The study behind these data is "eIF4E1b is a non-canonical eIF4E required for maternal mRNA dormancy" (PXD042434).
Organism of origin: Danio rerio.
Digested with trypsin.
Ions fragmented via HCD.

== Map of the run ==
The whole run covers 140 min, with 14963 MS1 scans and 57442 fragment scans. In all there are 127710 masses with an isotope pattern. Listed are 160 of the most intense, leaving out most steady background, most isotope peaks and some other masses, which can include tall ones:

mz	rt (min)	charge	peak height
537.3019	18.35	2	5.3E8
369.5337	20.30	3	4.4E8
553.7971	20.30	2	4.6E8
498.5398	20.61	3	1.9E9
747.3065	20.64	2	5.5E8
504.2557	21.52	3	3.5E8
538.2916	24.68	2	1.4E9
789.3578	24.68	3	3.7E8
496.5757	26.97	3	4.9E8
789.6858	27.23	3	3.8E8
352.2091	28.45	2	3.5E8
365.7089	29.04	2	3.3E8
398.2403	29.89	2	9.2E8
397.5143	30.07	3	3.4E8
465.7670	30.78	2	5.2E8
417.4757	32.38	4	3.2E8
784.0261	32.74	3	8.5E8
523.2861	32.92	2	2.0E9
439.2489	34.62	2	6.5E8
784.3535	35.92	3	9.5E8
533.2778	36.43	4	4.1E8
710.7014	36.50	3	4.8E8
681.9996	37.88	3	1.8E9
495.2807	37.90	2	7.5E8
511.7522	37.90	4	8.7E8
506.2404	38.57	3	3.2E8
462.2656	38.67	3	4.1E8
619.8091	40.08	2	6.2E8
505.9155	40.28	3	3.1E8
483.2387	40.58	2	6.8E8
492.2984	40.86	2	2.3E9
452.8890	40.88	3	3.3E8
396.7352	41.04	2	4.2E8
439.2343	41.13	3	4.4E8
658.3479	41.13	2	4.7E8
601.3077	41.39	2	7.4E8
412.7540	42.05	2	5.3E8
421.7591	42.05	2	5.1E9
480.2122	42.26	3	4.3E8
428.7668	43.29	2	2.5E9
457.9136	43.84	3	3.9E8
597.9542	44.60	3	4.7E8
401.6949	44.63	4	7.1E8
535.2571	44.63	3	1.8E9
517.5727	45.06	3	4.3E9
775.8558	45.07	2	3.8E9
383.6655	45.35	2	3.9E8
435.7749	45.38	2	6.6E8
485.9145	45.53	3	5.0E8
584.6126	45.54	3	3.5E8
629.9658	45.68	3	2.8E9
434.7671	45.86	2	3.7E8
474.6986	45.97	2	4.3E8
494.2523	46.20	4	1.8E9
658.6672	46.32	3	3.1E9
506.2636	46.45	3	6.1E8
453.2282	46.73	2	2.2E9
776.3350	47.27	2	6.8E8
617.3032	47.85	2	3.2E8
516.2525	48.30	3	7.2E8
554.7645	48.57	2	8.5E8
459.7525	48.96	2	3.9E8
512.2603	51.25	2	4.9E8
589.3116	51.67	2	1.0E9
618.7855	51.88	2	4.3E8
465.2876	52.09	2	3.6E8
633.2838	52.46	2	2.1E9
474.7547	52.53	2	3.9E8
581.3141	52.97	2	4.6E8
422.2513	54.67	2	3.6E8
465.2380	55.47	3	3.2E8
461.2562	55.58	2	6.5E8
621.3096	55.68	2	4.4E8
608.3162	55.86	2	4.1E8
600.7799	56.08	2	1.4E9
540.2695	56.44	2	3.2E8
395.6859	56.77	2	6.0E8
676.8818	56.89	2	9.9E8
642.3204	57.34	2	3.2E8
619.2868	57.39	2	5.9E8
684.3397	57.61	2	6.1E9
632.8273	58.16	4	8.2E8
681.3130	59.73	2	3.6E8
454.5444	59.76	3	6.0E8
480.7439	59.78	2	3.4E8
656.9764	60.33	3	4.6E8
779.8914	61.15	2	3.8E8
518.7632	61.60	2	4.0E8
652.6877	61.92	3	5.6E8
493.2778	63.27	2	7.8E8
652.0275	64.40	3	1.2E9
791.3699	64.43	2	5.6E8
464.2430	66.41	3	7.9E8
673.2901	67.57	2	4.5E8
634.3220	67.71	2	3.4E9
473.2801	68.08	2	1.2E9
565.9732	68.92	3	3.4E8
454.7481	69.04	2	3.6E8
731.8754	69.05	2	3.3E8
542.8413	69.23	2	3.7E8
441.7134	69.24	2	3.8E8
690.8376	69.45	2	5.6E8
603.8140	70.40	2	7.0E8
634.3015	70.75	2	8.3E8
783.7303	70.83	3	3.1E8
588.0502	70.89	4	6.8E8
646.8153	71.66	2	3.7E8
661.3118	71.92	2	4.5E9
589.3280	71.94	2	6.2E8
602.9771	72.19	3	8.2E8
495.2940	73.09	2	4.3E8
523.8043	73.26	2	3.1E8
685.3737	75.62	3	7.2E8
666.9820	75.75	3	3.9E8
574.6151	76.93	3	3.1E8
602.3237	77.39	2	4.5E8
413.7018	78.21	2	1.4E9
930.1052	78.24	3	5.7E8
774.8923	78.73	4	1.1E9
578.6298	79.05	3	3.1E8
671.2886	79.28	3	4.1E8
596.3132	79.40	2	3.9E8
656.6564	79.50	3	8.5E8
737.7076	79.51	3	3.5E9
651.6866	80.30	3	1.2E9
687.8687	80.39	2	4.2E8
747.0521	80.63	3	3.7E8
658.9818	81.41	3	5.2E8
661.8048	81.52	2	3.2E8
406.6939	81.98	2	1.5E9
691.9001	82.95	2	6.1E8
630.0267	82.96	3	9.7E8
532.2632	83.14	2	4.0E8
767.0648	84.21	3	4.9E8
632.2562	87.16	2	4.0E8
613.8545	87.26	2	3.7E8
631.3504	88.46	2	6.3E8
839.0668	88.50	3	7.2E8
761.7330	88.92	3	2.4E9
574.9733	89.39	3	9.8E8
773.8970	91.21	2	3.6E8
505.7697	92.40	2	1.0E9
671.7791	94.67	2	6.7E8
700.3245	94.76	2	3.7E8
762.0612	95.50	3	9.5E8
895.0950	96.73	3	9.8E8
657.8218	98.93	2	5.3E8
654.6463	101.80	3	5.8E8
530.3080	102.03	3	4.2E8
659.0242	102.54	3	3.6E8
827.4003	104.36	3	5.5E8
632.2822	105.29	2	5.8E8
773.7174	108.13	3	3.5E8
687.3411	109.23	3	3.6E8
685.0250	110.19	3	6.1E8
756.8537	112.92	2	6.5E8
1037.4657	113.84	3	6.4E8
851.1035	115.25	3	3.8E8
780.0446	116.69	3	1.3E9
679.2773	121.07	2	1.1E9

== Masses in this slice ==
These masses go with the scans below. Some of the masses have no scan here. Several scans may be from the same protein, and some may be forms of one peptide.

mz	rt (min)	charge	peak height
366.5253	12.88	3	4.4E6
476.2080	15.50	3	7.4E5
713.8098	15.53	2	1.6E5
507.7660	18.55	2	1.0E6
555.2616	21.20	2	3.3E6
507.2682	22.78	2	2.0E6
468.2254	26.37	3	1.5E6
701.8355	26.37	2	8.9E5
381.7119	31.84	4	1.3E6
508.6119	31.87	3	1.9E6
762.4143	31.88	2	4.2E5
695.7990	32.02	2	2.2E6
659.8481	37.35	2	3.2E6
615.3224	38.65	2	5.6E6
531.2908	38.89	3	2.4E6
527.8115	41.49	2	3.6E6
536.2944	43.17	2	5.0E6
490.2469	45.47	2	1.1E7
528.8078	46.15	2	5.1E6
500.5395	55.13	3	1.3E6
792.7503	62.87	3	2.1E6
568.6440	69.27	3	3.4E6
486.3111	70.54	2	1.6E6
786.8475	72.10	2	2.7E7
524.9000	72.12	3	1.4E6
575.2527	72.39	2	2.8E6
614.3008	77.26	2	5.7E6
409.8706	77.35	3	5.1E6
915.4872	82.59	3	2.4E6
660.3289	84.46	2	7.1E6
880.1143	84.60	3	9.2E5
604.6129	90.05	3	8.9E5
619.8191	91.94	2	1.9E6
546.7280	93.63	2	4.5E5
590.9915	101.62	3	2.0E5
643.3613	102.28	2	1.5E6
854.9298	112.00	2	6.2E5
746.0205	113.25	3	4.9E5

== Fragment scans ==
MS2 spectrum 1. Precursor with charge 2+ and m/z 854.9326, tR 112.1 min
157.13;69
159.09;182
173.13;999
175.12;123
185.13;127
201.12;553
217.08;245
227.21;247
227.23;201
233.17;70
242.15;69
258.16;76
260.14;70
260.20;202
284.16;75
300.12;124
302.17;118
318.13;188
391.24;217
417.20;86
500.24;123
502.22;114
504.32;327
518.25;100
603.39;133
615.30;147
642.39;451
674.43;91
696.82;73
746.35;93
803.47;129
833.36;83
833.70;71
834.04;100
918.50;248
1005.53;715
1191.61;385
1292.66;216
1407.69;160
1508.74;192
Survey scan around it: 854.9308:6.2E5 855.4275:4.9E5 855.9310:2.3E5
What it could be:
#1 SLTDTWSDEAVLMLK [secure]
From: Tudor domain-containing protein 1 (tdrd1, Q58EK5)
Assigned peaks: imm(W) 159.09; a2 173.13; b2 201.12; internal TD 217.08; y2 260.20; b3-H2O 284.16; internal TDT-H2O 300.12; b3 302.17; internal TDT 318.13; y3 391.24; b4 417.20; b5-H2O 500.24; y4 504.32; b5 518.25; y5 603.39; y6 674.43; y7 803.47; y8 918.50; y9 1005.53; y10 1191.61; y11 1292.66; y12 1407.69; y13 1508.74

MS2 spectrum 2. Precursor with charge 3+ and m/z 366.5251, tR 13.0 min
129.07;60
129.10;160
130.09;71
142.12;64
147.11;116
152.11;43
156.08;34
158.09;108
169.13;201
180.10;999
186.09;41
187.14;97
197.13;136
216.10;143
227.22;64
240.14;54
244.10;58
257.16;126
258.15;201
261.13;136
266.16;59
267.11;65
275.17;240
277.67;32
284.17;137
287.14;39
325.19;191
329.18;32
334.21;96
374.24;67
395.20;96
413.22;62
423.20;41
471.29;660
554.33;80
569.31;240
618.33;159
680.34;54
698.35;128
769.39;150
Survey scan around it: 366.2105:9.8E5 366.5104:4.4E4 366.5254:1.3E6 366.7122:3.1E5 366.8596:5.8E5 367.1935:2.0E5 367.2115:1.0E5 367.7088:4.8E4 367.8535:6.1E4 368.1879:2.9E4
What it could be:
#1 LTNAEGVEHK [secure]
From: Signal recognition particle subunit SRP72 (srp72, A0AC58H971)
Assigned peaks: y1-H2O 129.10; y1-NH3 130.09; y1 147.11; a2 187.14; b2-H2O 197.13; y2-H2O 266.16; y2 284.17; internal TNA 287.14; b3 329.18; y3-H2O 395.20; y3 413.22; internal GVEH 423.20; y5 569.31; y6-H2O 680.34; y6 698.35; y7 769.39

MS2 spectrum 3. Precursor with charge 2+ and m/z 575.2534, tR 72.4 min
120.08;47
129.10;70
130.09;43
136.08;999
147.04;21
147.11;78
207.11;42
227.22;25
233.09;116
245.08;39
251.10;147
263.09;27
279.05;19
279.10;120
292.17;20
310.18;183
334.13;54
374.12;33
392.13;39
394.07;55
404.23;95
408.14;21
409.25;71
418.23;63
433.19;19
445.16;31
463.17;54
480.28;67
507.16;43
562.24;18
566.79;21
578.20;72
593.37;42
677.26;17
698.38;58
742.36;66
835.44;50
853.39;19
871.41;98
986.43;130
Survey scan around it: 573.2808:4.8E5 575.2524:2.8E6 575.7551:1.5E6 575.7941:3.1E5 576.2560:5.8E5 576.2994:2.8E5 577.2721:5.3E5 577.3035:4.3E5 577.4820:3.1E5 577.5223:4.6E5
What it could be:
#1 YDEC[+45.9877]LAVYK [probable]
From: Signal recognition particle subunit SRP72 (srp72, A0AC58H971)
Assigned peaks: y1-H2O 129.10; y1-NH3 130.09; imm(Y) 136.08; y1 147.11; internal DE 245.08; a2 251.10; internal C[+45.9877]L 263.09; internal EC[+45.9877] 279.05; b2 279.10; y2-H2O 292.17; y2 310.18; internal C[+45.9877]LA 334.13; internal EC[+45.9877]L-H2O 374.12; internal EC[+45.9877]L 392.13; internal DEC[+45.9877] 394.07; b3 408.14; y3 409.25; internal C[+45.9877]LAV 433.19; internal EC[+45.9877]LA 463.17; y4 480.28; internal DEC[+45.9877]L 507.16; y5 593.37; y6 742.36; y7-H2O 853.39; y7 871.41; y8 986.43

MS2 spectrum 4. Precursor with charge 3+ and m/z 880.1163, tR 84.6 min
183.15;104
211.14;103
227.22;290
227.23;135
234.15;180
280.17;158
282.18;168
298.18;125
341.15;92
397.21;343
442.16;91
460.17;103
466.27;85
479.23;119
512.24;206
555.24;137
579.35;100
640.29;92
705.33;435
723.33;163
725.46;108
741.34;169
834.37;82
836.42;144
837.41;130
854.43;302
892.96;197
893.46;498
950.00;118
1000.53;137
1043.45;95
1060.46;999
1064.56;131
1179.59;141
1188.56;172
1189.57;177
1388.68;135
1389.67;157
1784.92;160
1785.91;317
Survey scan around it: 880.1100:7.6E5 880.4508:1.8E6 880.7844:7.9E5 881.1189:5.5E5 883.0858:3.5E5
What it could be:
#1 PALDDQTLPLSVSLKPEEPENMSK [secure]
From: a variant or close relative of Tudor domain-containing protein 1 (tdrd1, Q58EK5)
Assigned peaks: internal LP-CO 183.15; internal LP 211.14; y2 234.15; internal PLS-H2O 280.17; b3 282.18; internal PLS 298.18; internal PEN 341.15; b4 397.21; internal DDQT 460.17; y4 479.23; b5 512.24; b6 640.29; y6 705.33; b7-H2O 723.33; b7 741.34; y7 834.37; b8-H2O 836.42; b8 854.43; y16++ 892.96; y9 1060.46; b10 1064.56; y10 1188.56; y10 iso1 1189.57; y12 1388.68; y12 iso1 1389.67; y16 1784.92; y16 iso1 1785.91

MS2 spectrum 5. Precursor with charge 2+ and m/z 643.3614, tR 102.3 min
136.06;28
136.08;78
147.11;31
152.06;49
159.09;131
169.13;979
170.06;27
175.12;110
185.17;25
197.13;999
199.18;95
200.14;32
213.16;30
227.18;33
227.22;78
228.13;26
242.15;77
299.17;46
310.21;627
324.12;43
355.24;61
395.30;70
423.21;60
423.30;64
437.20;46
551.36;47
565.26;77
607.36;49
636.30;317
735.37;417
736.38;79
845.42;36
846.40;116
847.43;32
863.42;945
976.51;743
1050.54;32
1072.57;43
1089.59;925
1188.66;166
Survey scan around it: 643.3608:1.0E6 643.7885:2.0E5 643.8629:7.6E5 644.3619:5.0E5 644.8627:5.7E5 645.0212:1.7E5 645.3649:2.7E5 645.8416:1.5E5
What it could be:
#1 PVLIQVAQLC[+45.9877]R [probable]
From: Signal recognition particle subunit SRP72 (srp72, A0AC58H971)
Assigned peaks: a2 169.13; y1 175.12; internal VL-CO 185.17; b2 197.13; internal LI-CO 199.18; internal QV-CO 200.14; internal VL 213.16; internal LI 227.18; internal QV 228.13; internal IQ 242.15; internal QVA 299.17; b3 310.21; y2 324.12; internal LIQ 355.24; a4 395.30; b4 423.30; y3 437.20; b5 551.36; y4 565.26; y5 636.30; y6 735.37; y7-NH3 846.40; y7 863.42; y8 976.51; y9-NH3 1072.57; y9 1089.59; y10 1188.66

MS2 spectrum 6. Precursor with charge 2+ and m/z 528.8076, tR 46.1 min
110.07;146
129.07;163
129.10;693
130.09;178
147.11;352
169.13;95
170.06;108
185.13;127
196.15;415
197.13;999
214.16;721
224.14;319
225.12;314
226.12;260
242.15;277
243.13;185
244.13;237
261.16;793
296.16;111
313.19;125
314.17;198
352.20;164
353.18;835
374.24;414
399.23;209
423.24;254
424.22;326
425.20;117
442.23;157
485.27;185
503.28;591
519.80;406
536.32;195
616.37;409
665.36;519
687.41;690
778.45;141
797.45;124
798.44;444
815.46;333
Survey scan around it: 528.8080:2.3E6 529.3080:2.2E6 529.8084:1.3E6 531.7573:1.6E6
What it could be:
#1 QLQAIEINK [secure]
From: Signal recognition particle subunit SRP72 (srp72, A0AC58H971)
Assigned peaks: y1-H2O 129.10; y1-NH3 130.09; y1 147.11; internal AI 185.13; a2 214.16; b2-H2O 224.14; b2-NH3 225.12; b2 242.15; internal IE 243.13; y2-NH3 244.13; y2 261.16; internal AIE-H2O 296.16; internal LQA 313.19; internal AIE 314.17; b3-H2O 352.20; b3-NH3 353.18; y3 374.24; y7-H2O++ 399.23; b4-H2O 423.24; b4-NH3 424.22; internal QAIE 442.23; y4-H2O 485.27; y4 503.28; prec-H2O++ 519.80; b5-H2O 536.32; y5 616.37; b6-H2O 665.36; y6 687.41; b7-H2O 778.45; y7-H2O 797.45; y7-NH3 798.44; y7 815.46

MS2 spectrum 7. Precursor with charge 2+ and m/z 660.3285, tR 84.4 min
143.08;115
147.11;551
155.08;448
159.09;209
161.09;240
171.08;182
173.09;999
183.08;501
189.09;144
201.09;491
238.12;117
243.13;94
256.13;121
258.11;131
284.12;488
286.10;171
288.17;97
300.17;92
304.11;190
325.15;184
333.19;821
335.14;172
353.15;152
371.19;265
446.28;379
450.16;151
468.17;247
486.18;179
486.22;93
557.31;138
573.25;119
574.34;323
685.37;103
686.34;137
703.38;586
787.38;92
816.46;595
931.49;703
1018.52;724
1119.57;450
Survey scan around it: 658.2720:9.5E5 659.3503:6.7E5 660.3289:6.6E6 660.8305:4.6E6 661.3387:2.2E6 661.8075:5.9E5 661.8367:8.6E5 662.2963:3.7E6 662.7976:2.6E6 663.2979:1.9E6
What it could be:
#1 EATSDLEQLWK [secure]
From: Signal recognition particle subunit SRP72 (srp72, A0AC58H971)
Assigned peaks: y1 147.11; imm(W) 159.09; internal TS-CO 161.09; internal TS-H2O 171.08; a2 173.09; b2-H2O 183.08; internal TS 189.09; b2 201.09; internal LE 243.13; internal EQ 258.11; b3-H2O 284.12; internal TSD-H2O 286.10; internal LW 300.17; internal TSD 304.11; y2 333.19; internal LEQ 371.19; y3 446.28; b5-H2O 486.18; internal DLEQ 486.22; y4-NH3 557.31; y4 574.34; y5-H2O 685.37; y5 703.38; y6 816.46; y7 931.49; y8 1018.52; y9 1119.57

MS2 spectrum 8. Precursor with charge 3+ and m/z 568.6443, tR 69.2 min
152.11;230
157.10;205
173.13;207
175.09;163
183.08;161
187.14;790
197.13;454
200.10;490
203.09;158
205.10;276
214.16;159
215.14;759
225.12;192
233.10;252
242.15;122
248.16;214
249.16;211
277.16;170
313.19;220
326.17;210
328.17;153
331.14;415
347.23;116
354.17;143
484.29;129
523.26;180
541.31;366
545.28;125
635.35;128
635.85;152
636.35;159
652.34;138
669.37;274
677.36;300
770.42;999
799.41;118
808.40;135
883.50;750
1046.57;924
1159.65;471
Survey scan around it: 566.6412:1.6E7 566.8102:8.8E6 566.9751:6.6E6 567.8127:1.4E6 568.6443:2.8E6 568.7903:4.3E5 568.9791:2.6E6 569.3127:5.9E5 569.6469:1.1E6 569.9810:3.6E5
What it could be:
#1 LTMAQLYLTQGHVTK [secure]
From: Signal recognition particle subunit SRP72 (srp72, A0AC58H971)
Assigned peaks: internal MA-CO 175.09; a2 187.14; b2-H2O 197.13; internal AQ 200.10; internal MA 203.09; internal TM-CO 205.10; internal QL-CO 214.16; b2 215.14; internal TM 233.10; internal QL 242.15; y2 248.16; internal LY-CO 249.16; internal LY 277.16; internal AQL 313.19; b3-H2O 328.17; internal MAQ 331.14; y3 347.23; y4 484.29; y5 541.31; b5 545.28; y11-H2O++ 635.35; y11-NH3++ 635.85; y11-NH3++ iso1 636.35; y6-NH3 652.34; y6 669.37; y7 770.42; y8 883.50; y9 1046.57; y10 1159.65

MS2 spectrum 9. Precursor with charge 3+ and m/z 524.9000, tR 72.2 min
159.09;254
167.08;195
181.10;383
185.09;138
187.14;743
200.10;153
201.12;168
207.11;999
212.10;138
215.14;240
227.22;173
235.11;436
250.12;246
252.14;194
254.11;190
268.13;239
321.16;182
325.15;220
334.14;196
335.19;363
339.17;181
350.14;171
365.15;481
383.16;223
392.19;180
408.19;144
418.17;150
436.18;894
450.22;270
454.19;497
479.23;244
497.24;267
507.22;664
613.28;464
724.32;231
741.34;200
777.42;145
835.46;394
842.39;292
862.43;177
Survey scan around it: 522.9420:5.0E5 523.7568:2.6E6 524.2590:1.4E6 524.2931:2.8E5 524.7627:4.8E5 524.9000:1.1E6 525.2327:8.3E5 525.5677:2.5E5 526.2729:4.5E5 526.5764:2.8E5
What it could be:
#1 AYADFYTQYDSTK [secure]
From: Cytochrome c oxidase subunit 6C (cox6c, Q6ZM23)
Assigned peaks: a2 207.11; b2 235.11; internal ADF 334.14; y3 335.19; internal YAD 350.14; y4 450.22; y5 613.28; y6-NH3 724.32; y6 741.34; y7 842.39

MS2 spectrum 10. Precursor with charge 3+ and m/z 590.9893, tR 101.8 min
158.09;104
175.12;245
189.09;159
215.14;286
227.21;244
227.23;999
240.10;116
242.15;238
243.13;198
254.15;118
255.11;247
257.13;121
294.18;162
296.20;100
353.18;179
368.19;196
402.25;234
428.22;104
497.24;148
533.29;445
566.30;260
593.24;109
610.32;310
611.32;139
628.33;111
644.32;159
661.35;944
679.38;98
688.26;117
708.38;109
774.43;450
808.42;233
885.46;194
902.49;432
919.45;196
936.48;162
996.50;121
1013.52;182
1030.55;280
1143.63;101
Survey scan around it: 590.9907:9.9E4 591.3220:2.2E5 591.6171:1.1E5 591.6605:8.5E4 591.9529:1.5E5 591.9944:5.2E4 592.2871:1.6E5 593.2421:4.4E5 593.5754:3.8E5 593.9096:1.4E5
What it could be:
#1 LENASIIQQLQMNLR [secure]
From: Tudor domain-containing protein 1 (tdrd1, Q58EK5)
Assigned peaks: y1-NH3 158.09; y1 175.12; a2 215.14; internal IQ 242.15; b2 243.13; internal QQ 257.13; y3 402.25; b4 428.22; b5-H2O 497.24; y4 533.29; b6-H2O 610.32; b6 628.33; y5-NH3 644.32; y5 661.35; y6 774.43; y7-NH3 885.46; y7 902.49; y8-NH3 1013.52; y8 1030.55; y9 1143.63

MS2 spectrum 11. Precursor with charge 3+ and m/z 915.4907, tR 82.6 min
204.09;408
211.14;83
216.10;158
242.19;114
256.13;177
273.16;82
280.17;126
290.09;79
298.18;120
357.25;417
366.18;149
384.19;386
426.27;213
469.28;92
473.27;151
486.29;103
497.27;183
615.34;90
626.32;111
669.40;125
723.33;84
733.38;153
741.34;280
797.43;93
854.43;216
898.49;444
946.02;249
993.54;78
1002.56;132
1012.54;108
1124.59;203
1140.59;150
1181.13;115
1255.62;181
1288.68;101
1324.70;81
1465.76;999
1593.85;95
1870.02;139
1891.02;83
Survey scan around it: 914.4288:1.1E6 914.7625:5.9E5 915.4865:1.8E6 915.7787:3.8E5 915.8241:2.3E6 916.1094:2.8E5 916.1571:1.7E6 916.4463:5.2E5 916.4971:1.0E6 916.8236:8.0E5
What it could be:
#1 PASQIEDLPSLKPIDQNPSVEEPLK [probable]
From: Tudor domain-containing protein 1 (tdrd1, Q58EK5)
Assigned peaks: internal LP 211.14; internal SQ 216.10; y2-H2O 242.19; b3 256.13; internal LPS-H2O 280.17; internal LPS 298.18; y3 357.25; b4-H2O 366.18; b4 384.19; internal PSLK 426.27; a5 469.28; y4 486.29; b5 497.27; y5 615.34; b6 626.32; b7-H2O 723.33; y13++ 733.38; b7 741.34; y14++ 797.43; b8 854.43; y8 898.49; y17++ 946.02; y18++ 1002.56; y9 1012.54; y20++ 1124.59; y10 1140.59; y21++ 1181.13; y11 1255.62; y23++ 1288.68; y13 1465.76; y14 1593.85; y17 1891.02

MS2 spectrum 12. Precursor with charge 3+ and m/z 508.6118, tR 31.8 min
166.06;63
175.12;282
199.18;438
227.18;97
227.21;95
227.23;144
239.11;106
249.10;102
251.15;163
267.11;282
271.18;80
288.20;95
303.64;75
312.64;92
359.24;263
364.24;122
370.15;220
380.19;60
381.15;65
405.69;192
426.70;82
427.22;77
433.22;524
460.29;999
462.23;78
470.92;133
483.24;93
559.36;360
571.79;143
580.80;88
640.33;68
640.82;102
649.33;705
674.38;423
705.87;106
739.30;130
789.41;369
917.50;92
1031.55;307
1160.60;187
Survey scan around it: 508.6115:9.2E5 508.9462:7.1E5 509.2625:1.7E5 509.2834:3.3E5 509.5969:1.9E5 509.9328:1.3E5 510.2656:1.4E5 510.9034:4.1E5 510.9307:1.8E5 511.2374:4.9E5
What it could be:
#1 ILHENKDDVTALR [secure]
From: Signal recognition particle subunit SRP72 (srp72, A0AC58H971)
Assigned peaks: y1 175.12; a2 199.18; b2 227.18; internal HE-CO 239.11; internal HE-H2O 249.10; internal LH 251.15; internal HE 267.11; y2-NH3 271.18; y2 288.20; y3 359.24; b3 364.24; internal LHE 380.19; internal HEN 381.15; y11+++ 433.22; y4 460.29; y12+++ 470.92; b8++ 483.24; y5 559.36; y10-H2O++ 571.79; y10++ 580.80; y11-H2O++ 640.33; y11-NH3++ 640.82; y11++ 649.33; y6 674.38; y12++ 705.87; y7 789.41; y8 917.50; y9 1031.55; y10 1160.60

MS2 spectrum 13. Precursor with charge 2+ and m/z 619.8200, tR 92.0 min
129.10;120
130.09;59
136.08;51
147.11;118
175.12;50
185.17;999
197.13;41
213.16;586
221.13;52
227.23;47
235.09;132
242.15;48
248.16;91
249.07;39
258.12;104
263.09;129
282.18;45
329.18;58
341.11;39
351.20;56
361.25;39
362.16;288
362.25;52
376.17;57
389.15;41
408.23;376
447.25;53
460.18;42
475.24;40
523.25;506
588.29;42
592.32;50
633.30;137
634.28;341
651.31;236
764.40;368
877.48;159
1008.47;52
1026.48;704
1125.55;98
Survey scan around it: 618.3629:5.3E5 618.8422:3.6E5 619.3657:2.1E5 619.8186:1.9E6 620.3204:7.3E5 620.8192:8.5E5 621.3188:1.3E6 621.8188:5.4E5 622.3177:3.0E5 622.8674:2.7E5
What it could be:
#1 IVC[+45.9877]LIQN[+0.9840]GGFK [probable]
From: Signal recognition particle subunit SRP72 (srp72, A0AC58H971)
Assigned peaks: y1-H2O 129.10; y1-NH3 130.09; y1 147.11; a2 185.17; b2 213.16; internal C[+45.9877]L-CO 235.09; internal IQ 242.15; internal VC[+45.9877] 249.07; internal C[+45.9877]L 263.09; y3 351.20; b3 362.16; internal C[+45.9877]LI 376.17; y4 408.23; a4 447.25; b4 475.24; y5 523.25; y6-NH3 634.28; y6 651.31; y7 764.40; y8 877.48; y9 1026.48; y10 1125.55

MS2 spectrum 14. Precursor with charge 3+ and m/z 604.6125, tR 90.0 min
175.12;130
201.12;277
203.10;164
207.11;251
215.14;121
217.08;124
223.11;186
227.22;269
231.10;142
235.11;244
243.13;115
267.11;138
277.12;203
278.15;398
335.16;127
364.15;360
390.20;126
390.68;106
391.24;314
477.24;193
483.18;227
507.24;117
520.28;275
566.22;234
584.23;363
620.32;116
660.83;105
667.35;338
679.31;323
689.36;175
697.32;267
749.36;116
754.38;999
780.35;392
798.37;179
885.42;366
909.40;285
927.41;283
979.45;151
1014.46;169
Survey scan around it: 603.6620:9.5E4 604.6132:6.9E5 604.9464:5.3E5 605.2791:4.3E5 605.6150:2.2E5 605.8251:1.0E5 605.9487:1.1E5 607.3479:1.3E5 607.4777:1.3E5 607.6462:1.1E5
What it could be:
#1 TDEHTLTEMSFELMK [secure]
From: Tudor domain-containing protein 1 (tdrd1, Q58EK5)
Assigned peaks: internal TE-CO 203.10; internal SF-CO 207.11; internal TL 215.14; b2 217.08; internal TE 231.10; internal SF 235.11; internal EL 243.13; internal EH 267.11; internal FE 277.12; y2 278.15; internal SFE 364.15; internal FEL 390.20; b7-H2O++ 390.68; y3 391.24; internal SFEL 477.24; b4 483.18; y4 520.28; b5-H2O 566.22; b5 584.23; y5 667.35; b6-H2O 679.31; b6 697.32; y6 754.38; b7-H2O 780.35; b7 798.37; y7 885.42; b8-H2O 909.40; b8 927.41; y8 1014.46

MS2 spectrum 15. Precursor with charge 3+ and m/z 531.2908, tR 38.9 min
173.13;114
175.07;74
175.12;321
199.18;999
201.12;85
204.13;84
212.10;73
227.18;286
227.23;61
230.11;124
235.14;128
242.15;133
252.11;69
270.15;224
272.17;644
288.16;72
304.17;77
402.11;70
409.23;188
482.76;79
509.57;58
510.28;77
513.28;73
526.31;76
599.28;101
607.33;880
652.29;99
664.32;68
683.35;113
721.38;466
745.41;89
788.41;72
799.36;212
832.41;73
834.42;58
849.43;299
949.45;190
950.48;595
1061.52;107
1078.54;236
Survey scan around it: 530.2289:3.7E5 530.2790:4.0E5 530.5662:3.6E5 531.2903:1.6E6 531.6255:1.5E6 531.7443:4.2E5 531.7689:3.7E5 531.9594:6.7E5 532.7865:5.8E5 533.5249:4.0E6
What it could be:
#1 LLSSLQTQNPTHPR [secure]
From: Signal recognition particle subunit SRP72 (srp72, A0AC58H971)
Assigned peaks: internal LS-CO 173.13; internal SS 175.07; y1 175.12; a2 199.18; internal LS 201.12; internal NP 212.10; b2 227.18; internal QT 230.11; internal LQ 242.15; internal LSS-H2O 270.15; y2 272.17; internal LSS 288.16; y5++ 304.17; y3 409.23; y4 510.28; y5 607.33; y12++ 683.35; y6 721.38; y7-NH3 832.41; y7 849.43; y8 950.48; y9-NH3 1061.52; y9 1078.54

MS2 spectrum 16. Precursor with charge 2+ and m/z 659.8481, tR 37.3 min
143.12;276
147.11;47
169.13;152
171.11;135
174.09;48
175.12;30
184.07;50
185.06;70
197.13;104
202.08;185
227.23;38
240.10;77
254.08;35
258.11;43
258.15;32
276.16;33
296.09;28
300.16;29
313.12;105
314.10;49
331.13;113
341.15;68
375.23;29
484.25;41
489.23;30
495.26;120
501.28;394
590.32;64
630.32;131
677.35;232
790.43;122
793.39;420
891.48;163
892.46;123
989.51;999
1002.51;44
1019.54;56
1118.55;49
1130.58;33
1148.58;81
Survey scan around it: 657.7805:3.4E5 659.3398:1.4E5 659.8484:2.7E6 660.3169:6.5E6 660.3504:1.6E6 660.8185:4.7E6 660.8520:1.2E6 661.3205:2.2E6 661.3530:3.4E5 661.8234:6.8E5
What it could be:
#1 AVEQTLSTNVEK [secure]
From: Tudor domain-containing protein 1 (tdrd1, Q58EK5)
Assigned peaks: a2 143.12; y1 147.11; b2 171.11; y2-H2O 258.15; y2 276.16; b3 300.16; y3 375.23; y5 590.32; y6 677.35; y7 790.43; y8 891.48; y9-NH3 1002.51; y9 1019.54; y10-H2O 1130.58; y10 1148.58

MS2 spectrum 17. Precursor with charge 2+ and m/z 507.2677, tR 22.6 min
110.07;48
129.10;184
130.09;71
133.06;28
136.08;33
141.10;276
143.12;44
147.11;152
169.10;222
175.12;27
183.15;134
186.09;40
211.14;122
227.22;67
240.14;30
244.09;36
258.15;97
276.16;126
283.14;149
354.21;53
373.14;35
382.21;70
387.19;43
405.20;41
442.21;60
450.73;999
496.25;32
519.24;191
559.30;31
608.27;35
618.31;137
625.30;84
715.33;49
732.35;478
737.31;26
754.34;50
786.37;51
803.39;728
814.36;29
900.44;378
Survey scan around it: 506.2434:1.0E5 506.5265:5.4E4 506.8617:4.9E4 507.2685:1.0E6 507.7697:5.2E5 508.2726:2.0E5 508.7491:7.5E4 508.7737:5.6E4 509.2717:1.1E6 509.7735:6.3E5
What it could be:
#1 LPANVNEEK [secure]
From: Tudor domain-containing protein 1 (tdrd1, Q58EK5)
Assigned peaks: y1-H2O 129.10; y1-NH3 130.09; internal PA-CO 141.10; y1 147.11; internal PA 169.10; a2 183.15; internal AN 186.09; b2 211.14; internal NE 244.09; y2-H2O 258.15; y2 276.16; internal PAN 283.14; internal NEE 373.14; internal PANV 382.21; y3-H2O 387.19; y3 405.20; y8-NH3++ 442.21; y8++ 450.73; internal PANVN 496.25; y4 519.24; y5 618.31; internal PANVNE 625.30; y6-NH3 715.33; y6 732.35; y7-NH3 786.37; y7 803.39; y8 900.44

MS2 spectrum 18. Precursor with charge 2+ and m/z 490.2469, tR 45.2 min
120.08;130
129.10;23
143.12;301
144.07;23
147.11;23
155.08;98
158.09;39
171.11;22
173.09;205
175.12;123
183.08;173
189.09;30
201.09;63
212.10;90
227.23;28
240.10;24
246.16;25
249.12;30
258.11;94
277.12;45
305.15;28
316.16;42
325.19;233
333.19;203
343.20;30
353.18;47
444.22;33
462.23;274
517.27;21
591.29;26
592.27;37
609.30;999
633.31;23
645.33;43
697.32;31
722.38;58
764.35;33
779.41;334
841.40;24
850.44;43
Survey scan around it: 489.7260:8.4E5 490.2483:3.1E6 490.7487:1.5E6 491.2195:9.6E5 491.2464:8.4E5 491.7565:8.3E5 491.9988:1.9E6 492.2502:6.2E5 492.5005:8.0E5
What it could be:
#1 EAGIFESAR [secure]
From: Cytochrome c oxidase subunit 6C (cox6c, Q6ZM23)
Assigned peaks: imm(F) 120.08; internal GI-CO 143.12; y1-NH3 158.09; internal GI 171.11; a2 173.09; y1 175.12; b2-H2O 183.08; b2 201.09; b3-H2O 240.10; y2 246.16; internal FE-CO 249.12; b3 258.11; internal FE 277.12; y5++ 305.15; y3-NH3 316.16; y3 333.19; b4-H2O 353.18; y4-H2O 444.22; y4 462.23; y5-H2O 591.29; y5-NH3 592.27; y5 609.30; y6 722.38; y7 779.41; y8 850.44

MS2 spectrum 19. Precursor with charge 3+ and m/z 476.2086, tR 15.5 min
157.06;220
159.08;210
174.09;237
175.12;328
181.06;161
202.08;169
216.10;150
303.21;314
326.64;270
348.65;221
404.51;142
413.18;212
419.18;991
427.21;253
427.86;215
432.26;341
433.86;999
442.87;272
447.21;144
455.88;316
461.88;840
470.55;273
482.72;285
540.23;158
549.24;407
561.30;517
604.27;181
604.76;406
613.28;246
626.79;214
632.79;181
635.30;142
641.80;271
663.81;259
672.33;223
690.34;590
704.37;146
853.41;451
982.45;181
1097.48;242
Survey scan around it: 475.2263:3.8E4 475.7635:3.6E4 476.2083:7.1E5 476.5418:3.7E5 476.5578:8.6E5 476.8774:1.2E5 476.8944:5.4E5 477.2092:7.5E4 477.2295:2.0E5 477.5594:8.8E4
What it could be:
#1 NSQDEYEEERK [secure]
From: Signal recognition particle subunit SRP72 (srp72, A0AC58H971)
Assigned peaks: a2 174.09; b2 202.08; internal SQ 216.10; y2 303.21; y6++ 427.21; y3 432.26; y7-H2O++ 482.72; y8-H2O++ 540.23; y8++ 549.24; y4 561.30; y9-H2O++ 604.27; y9-NH3++ 604.76; y5-H2O 672.33; y5 690.34; y6 853.41; y7 982.45; y8 1097.48

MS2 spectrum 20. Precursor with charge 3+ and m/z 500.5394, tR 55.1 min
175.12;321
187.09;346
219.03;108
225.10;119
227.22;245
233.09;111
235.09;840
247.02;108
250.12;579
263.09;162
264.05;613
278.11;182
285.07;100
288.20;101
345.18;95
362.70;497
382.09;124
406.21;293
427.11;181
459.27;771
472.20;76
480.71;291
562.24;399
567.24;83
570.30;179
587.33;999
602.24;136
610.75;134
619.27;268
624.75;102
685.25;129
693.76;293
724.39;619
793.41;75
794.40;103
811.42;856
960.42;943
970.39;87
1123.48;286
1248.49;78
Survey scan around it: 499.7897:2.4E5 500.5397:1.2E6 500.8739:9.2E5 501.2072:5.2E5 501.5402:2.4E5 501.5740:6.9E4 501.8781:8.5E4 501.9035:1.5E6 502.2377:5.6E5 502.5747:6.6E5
What it could be:
#1 LC[+45.9877]NYC[+45.9877]SHQGNLR [probable]
From: Tudor domain-containing protein 1 (tdrd1, Q58EK5)
Assigned peaks: y1 175.12; internal SH 225.10; a2 235.09; internal NY-CO 250.12; b2 263.09; internal C[+45.9877]N 264.05; internal NY 278.11; y2 288.20; y6++ 362.70; y7++ 406.21; internal C[+45.9877]NY 427.11; y4 459.27; y8-NH3++ 472.20; y8++ 480.71; y9++ 562.24; y5-NH3 570.30; y5 587.33; y10-NH3++ 610.75; y10++ 619.27; y11-NH3++ 685.25; y11++ 693.76; y6 724.39; y7-H2O 793.41; y7-NH3 794.40; y7 811.42; y8 960.42; y9 1123.48

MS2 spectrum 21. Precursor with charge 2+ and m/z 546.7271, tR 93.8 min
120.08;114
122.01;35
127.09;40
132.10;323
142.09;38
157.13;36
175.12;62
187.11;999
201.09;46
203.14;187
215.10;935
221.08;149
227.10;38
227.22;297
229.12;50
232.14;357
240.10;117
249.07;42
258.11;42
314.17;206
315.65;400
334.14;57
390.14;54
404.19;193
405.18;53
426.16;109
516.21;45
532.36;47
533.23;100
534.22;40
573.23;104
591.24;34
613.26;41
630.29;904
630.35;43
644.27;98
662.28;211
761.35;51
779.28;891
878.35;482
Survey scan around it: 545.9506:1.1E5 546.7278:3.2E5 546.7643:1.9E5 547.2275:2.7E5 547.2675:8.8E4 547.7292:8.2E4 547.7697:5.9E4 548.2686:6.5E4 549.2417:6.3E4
What it could be: no confident match

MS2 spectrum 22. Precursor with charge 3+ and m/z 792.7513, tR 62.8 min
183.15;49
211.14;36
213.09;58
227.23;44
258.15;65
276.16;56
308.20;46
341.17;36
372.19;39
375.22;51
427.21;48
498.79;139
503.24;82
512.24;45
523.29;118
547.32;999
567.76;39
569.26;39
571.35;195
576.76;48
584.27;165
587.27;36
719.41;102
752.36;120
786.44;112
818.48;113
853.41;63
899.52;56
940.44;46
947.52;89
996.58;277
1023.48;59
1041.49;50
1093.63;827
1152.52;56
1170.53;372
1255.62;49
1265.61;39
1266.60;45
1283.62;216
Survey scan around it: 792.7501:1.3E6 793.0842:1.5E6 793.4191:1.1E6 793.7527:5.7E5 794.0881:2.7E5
What it could be:
#1 KNEPDPATSTEIPPLSQPVVEK [secure]
From: a variant or close relative of Tudor domain-containing protein 1 (tdrd1, Q58EK5)
Assigned peaks: internal IP-CO 183.15; internal IP 211.14; internal PD 213.09; y2-H2O 258.15; y2 276.16; internal IPP 308.20; b6++ 341.17; b3 372.19; y3 375.22; b8++ 427.21; y9++ 498.79; b10-H2O++ 512.24; internal PPLSQ 523.29; y10++ 547.32; internal PDPATS 569.26; y5 571.35; b11-H2O++ 576.76; b5 584.27; internal PATSTE 587.27; b7 752.36; y7 786.44; b8 853.41; y8 899.52; b9 940.44; y9 996.58; b10-H2O 1023.48; b10 1041.49; y10 1093.63; b11-H2O 1152.52; b11 1170.53; a12 1255.62; b12-H2O 1265.61; b12-NH3 1266.60; b12 1283.62

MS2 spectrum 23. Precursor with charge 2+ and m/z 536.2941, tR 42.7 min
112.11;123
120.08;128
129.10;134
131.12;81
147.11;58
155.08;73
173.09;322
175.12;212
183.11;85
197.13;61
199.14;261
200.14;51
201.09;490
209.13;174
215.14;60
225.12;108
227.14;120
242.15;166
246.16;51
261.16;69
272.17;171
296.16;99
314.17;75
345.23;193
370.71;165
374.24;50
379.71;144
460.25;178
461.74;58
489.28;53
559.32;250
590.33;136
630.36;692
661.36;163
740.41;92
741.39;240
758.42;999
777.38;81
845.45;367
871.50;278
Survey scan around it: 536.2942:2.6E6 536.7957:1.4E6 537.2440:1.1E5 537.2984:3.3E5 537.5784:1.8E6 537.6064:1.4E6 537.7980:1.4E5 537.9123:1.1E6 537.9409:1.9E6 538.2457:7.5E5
What it could be:
#1 AEIQAVDVAR [secure]
From: Tudor domain-containing protein 1 (tdrd1, Q58EK5)
Assigned peaks: a2 173.09; y1 175.12; b2 201.09; internal IQ 242.15; y2 246.16; b3-H2O 296.16; b3 314.17; y3 345.23; y7-H2O++ 370.71; y7++ 379.71; y4 460.25; y5 559.32; y6 630.36; y7-H2O 740.41; y7-NH3 741.39; y7 758.42; y8 871.50

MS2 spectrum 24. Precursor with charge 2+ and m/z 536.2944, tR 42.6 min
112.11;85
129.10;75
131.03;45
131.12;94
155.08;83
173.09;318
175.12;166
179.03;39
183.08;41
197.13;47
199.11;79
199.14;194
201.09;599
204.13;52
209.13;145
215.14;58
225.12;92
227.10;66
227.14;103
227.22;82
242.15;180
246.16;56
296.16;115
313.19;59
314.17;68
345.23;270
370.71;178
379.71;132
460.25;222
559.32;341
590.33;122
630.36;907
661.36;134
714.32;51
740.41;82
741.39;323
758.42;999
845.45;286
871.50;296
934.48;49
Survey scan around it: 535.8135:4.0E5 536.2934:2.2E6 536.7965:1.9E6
Same precursor as scan 23 and at about the same time. Shared peaks include that scan's y2, y3, y4, y5, y6, y7, y7++ and y8.
What it could be:
#1 AEIQAVDVAR [secure]
From: Tudor domain-containing protein 1 (tdrd1, Q58EK5)
Assigned peaks: a2 173.09; y1 175.12; b2-H2O 183.08; b2 201.09; internal IQ 242.15; y2 246.16; b3-H2O 296.16; internal IQA 313.19; b3 314.17; y3 345.23; y7-H2O++ 370.71; y7++ 379.71; y4 460.25; y5 559.32; y6 630.36; y7-H2O 740.41; y7-NH3 741.39; y7 758.42; y8 871.50

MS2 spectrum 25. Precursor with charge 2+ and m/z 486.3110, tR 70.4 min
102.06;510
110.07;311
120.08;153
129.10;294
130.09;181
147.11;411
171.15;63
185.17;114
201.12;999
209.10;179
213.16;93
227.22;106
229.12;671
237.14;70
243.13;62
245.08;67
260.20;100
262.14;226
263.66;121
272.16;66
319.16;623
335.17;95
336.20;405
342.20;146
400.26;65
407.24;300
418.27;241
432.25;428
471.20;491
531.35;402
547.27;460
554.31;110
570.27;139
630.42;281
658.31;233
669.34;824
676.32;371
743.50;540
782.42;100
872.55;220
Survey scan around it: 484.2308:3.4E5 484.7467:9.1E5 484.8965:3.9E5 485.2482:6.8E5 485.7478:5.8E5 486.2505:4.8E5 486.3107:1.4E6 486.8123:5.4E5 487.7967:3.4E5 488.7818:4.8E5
What it could be:
#1 VELVIGTLK [secure]
From: a variant or close relative of Tudor domain-containing protein 1 (tdrd1, Q58EK5)
Assigned peaks: imm(E) 102.06; y1-H2O 129.10; y1-NH3 130.09; y1 147.11; a2 201.12; b2 229.12; y2 260.20; internal IGT 272.16; b3 342.20; y4-H2O 400.26; y4 418.27; y5 531.35; y6 630.42; y7 743.50; y8 872.55
Probable second peptide in the scan: VVHAFDIEDLGDK, 3+, precursor 486.58. Ions: y2 262.14; y3 319.16; b3 336.20; b4 407.24; y4 432.25; y5 547.27; b5 554.31; b6 669.34; y6 676.32; b7 782.42

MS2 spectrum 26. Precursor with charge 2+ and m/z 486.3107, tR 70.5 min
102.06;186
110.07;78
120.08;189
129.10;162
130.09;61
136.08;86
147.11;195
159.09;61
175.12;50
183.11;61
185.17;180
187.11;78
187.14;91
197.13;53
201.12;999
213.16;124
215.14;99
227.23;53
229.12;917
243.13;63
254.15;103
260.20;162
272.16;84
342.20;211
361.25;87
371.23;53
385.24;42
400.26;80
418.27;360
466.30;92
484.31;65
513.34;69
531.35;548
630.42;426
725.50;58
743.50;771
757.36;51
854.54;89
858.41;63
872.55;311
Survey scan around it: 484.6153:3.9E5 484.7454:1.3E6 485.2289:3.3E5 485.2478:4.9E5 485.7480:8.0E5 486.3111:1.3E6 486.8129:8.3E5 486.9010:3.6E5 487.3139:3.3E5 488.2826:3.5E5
The same precursor as scan 25 and at about the same time. Shared peaks include scan 25's b3, y1, y2, y4, y5, y6, y7 and y8.
What it could be:
#1 VELVIGTLK [secure]
From: a variant or close relative of Tudor domain-containing protein 1 (tdrd1, Q58EK5)
Assigned peaks: imm(E) 102.06; y1-H2O 129.10; y1-NH3 130.09; y1 147.11; internal LV-CO 185.17; internal TL-CO 187.14; internal TL-H2O 197.13; a2 201.12; internal LV 213.16; internal TL 215.14; b2 229.12; internal EL 243.13; internal IGT-H2O 254.15; y2 260.20; internal IGT 272.16; b3 342.20; y3 361.25; internal VIGT 371.23; internal IGTL 385.24; y4-H2O 400.26; y4 418.27; y5-H2O 513.34; y5 531.35; y6 630.42; y7-H2O 725.50; y7 743.50; y8-H2O 854.54; y8 872.55

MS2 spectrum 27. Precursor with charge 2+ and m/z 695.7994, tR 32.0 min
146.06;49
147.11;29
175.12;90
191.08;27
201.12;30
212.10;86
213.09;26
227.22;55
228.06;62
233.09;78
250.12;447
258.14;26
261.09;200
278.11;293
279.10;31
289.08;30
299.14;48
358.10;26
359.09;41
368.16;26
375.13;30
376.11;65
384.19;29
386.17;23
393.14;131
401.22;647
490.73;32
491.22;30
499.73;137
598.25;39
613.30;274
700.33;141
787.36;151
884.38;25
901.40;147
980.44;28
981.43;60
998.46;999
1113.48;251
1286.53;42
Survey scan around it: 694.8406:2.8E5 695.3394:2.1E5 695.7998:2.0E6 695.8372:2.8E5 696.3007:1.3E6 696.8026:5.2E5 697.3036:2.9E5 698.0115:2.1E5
What it could be:
#1 NYDPNSSPDPER [secure]
From: Signal recognition particle subunit SRP72 (srp72, A0AC58H971)
Assigned peaks: y1 175.12; internal PN 212.10; internal DP 213.09; a2 250.12; b2-NH3 261.09; b2 278.11; internal YD 279.10; internal PNS 299.14; b3-H2O 375.13; b3-NH3 376.11; y3-NH3 384.19; internal PNSS 386.17; b3 393.14; y3 401.22; y9-H2O++ 490.73; y9-NH3++ 491.22; y9++ 499.73; internal PNSSPD 598.25; y5 613.30; y6 700.33; y7 787.36; y8-NH3 884.38; y8 901.40; y9-H2O 980.44; y9-NH3 981.43; y9 998.46; y10 1113.48

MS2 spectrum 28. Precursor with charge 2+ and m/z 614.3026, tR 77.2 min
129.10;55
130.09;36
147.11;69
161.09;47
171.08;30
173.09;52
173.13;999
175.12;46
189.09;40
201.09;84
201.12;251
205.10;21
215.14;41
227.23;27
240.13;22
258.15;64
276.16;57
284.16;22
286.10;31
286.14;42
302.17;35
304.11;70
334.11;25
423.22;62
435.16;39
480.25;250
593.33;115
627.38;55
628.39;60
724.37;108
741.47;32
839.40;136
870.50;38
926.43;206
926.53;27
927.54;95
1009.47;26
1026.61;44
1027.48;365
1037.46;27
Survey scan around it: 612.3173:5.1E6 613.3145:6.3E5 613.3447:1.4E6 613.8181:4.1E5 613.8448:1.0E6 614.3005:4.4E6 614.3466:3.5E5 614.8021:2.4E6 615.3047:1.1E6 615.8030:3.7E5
What it could be:
#1 SLTSDMIGFEK [secure]
From: Signal recognition particle subunit SRP72 (srp72, A0AC58H971)
Assigned peaks: y1-H2O 129.10; y1-NH3 130.09; y1 147.11; internal TS-CO 161.09; internal TS-H2O 171.08; a2 173.13; internal TS 189.09; b2 201.12; internal GF 205.10; internal LT 215.14; y2-H2O 258.15; y2 276.16; b3-H2O 284.16; internal TSD-H2O 286.10; b3 302.17; internal TSD 304.11; internal SDM 334.11; y3 423.22; internal TSDM 435.16; y4 480.25; y5 593.33; y6 724.37; y7 839.40; y8 926.43; y9-H2O 1009.47; y9 1027.48

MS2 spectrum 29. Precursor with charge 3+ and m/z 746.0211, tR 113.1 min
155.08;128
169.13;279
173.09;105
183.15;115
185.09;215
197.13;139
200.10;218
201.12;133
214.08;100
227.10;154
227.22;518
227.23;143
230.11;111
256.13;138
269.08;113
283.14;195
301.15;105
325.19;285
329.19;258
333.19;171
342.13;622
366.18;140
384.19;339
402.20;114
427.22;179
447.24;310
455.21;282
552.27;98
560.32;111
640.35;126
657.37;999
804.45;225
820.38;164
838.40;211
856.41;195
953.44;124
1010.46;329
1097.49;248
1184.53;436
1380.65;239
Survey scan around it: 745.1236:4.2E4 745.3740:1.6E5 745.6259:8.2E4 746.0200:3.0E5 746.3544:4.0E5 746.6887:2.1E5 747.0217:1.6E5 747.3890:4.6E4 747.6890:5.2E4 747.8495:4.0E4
What it could be:
#1 GAATTPEDLPVSSGC[+45.9877]FPLNWK [probable]
From: Tudor domain-containing protein 1 (tdrd1, Q58EK5)
Assigned peaks: internal AT-H2O 155.08; internal PV-CO 169.13; internal AT 173.09; internal PV 197.13; b3 200.10; internal PE 227.10; b4-H2O 283.14; b4 301.15; internal PLN 325.19; y5++ 329.19; y2 333.19; internal PED 342.13; b5-H2O 384.19; b5 402.20; y3 447.24; internal PEDL 455.21; internal PEDLP 552.27; y4 560.32; y5-NH3 640.35; y5 657.37; y6 804.45; b9-H2O 838.40; b9 856.41; y8 1010.46; y9 1097.49; y10 1184.53; y12 1380.65

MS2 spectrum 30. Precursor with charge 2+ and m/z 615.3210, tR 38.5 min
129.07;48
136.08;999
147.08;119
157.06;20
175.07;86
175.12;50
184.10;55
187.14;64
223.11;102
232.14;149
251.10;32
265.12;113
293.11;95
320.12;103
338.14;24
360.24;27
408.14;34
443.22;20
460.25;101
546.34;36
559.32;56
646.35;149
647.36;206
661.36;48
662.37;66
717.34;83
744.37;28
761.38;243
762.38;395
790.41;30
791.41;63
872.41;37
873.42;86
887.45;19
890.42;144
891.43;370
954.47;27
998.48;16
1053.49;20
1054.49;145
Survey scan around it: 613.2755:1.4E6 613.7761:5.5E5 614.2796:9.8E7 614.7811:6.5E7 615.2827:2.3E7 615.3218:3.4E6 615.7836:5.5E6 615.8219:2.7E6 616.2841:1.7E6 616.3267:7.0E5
What it could be:
#1 TIQGIPEQTDK [uncertain]
From: Signal recognition particle subunit SRP72 (srp72, A0AC58H971), if the peptide is right
Assigned peaks: a2 187.14; y6 717.34; y8 887.45; y9-NH3 998.48

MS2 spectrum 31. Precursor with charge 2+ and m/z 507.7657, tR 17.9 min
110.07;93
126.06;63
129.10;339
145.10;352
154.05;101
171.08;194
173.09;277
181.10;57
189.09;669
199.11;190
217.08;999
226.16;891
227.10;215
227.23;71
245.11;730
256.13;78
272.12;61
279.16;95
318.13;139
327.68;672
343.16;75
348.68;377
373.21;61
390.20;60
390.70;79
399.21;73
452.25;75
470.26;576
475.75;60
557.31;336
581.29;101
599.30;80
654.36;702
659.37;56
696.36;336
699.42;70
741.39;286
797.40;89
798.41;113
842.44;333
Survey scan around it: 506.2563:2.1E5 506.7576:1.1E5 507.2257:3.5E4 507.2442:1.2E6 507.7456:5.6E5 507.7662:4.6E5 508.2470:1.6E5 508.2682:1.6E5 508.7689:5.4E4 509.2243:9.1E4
What it could be:
#1 TATSPPTSPR [probable]
From: Signal recognition particle subunit SRP72 (srp72, A0AC58H971)
Assigned peaks: a2 145.10; b2 173.09; b3-H2O 256.13; y5++ 279.16; y6++ 327.68; b4-H2O 343.16; y5 557.31; y6 654.36; y7 741.39; y8 842.44

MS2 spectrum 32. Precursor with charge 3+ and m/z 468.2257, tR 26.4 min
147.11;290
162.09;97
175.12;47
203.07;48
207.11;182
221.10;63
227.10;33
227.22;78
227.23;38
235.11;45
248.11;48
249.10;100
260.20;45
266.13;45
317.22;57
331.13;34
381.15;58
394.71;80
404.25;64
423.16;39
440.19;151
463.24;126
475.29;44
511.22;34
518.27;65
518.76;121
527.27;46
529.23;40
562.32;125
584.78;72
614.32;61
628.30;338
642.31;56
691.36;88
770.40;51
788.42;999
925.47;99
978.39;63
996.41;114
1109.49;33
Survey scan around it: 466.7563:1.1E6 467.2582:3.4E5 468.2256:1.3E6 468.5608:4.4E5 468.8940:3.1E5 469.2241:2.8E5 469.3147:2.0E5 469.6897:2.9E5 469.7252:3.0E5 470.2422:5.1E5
What it could be:
#1 FSDQHPESASGIK [secure]
From: Signal recognition particle subunit SRP72 (srp72, A0AC58H971)
Assigned peaks: y1 147.11; internal SD 203.07; a2 207.11; internal PE 227.10; b2 235.11; y2 260.20; internal QH 266.13; y3 317.22; internal SDQ 331.13; internal DQH 381.15; y8++ 394.71; y4 404.25; y9++ 463.24; y5 475.29; y10-H2O++ 518.27; y10-NH3++ 518.76; y10++ 527.27; internal PESASG 529.23; y6 562.32; y11++ 584.78; y12++ 628.30; y7 691.36; y8-H2O 770.40; y8 788.42; y9 925.47

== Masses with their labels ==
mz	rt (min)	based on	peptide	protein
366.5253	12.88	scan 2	LTNAEGVEHK	srp72
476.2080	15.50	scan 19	NSQDEYEEERK	srp72
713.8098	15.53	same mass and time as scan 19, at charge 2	NSQDEYEEERK	srp72
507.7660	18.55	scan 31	TATSPPTSPR	srp72
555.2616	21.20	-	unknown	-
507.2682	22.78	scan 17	LPANVNEEK	tdrd1
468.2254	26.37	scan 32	FSDQHPESASGIK	srp72
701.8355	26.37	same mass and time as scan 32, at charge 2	FSDQHPESASGIK	srp72
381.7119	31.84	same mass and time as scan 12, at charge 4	ILHENKDDVTALR	srp72
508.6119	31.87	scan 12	ILHENKDDVTALR	srp72
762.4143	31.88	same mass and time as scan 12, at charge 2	ILHENKDDVTALR	srp72
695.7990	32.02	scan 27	NYDPNSSPDPER	srp72
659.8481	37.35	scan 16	AVEQTLSTNVEK	tdrd1
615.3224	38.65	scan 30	TIQGIPEQTDK (uncertain)	srp72, if the peptide is right
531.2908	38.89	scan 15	LLSSLQTQNPTHPR	srp72
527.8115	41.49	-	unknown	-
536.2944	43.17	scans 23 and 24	AEIQAVDVAR	tdrd1
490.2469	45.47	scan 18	EAGIFESAR	cox6c
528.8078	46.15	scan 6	QLQAIEINK	srp72
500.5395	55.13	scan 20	LC[+45.9877]NYC[+45.9877]SHQGNLR	tdrd1
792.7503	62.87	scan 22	KNEPDPATSTEIPPLSQPVVEK	a variant or close relative of tdrd1
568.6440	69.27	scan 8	LTMAQLYLTQGHVTK	srp72
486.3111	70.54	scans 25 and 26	VELVIGTLK	a variant or close relative of tdrd1
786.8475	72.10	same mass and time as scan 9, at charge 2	AYADFYTQYDSTK	cox6c
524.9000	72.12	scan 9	AYADFYTQYDSTK	cox6c
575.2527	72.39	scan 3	YDEC[+45.9877]LAVYK	srp72
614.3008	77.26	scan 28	SLTSDMIGFEK	srp72
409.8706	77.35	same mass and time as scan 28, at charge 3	SLTSDMIGFEK	srp72
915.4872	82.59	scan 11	PASQIEDLPSLKPIDQNPSVEEPLK	tdrd1
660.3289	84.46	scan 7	EATSDLEQLWK	srp72
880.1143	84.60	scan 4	PALDDQTLPLSVSLKPEEPENMSK	a variant or close relative of tdrd1
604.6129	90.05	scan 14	TDEHTLTEMSFELMK	tdrd1
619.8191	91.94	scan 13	IVC[+45.9877]LIQN[+0.9840]GGFK	srp72
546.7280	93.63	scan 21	unknown	-
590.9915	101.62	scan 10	LENASIIQQLQMNLR	tdrd1
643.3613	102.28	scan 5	PVLIQVAQLC[+45.9877]R	srp72
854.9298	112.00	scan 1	SLTDTWSDEAVLMLK	tdrd1
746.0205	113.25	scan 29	GAATTPEDLPVSSGC[+45.9877]FPLNWK	tdrd1

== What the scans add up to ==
- Scans 1, 4, 10, 11, 14, 16, 17, 20, 22, 23, 24, 25, 26 and 29: 12 peptides of Tudor domain-containing protein 1 (tdrd1, Q58EK5) or of its close relatives.
- Scans 2, 3, 5, 6, 7, 8, 12, 13, 15, 19, 27, 28, 31 and 32: 14 peptides of Signal recognition particle subunit SRP72 (srp72, A0AC58H971). These scans cover residues 34-46, 49-59, 71-81, 122-130, 135-145, 285-294, 299-307, 323-347, 361-388, 462-472, 562-573 and 615-624 of its 670 residues. Scan 30 may belong here too.
- Scans 9 and 18: 2 peptides of Cytochrome c oxidase subunit 6C (cox6c, Q6ZM23). These scans cover residues 45-57 and 64-72 of its 76 residues.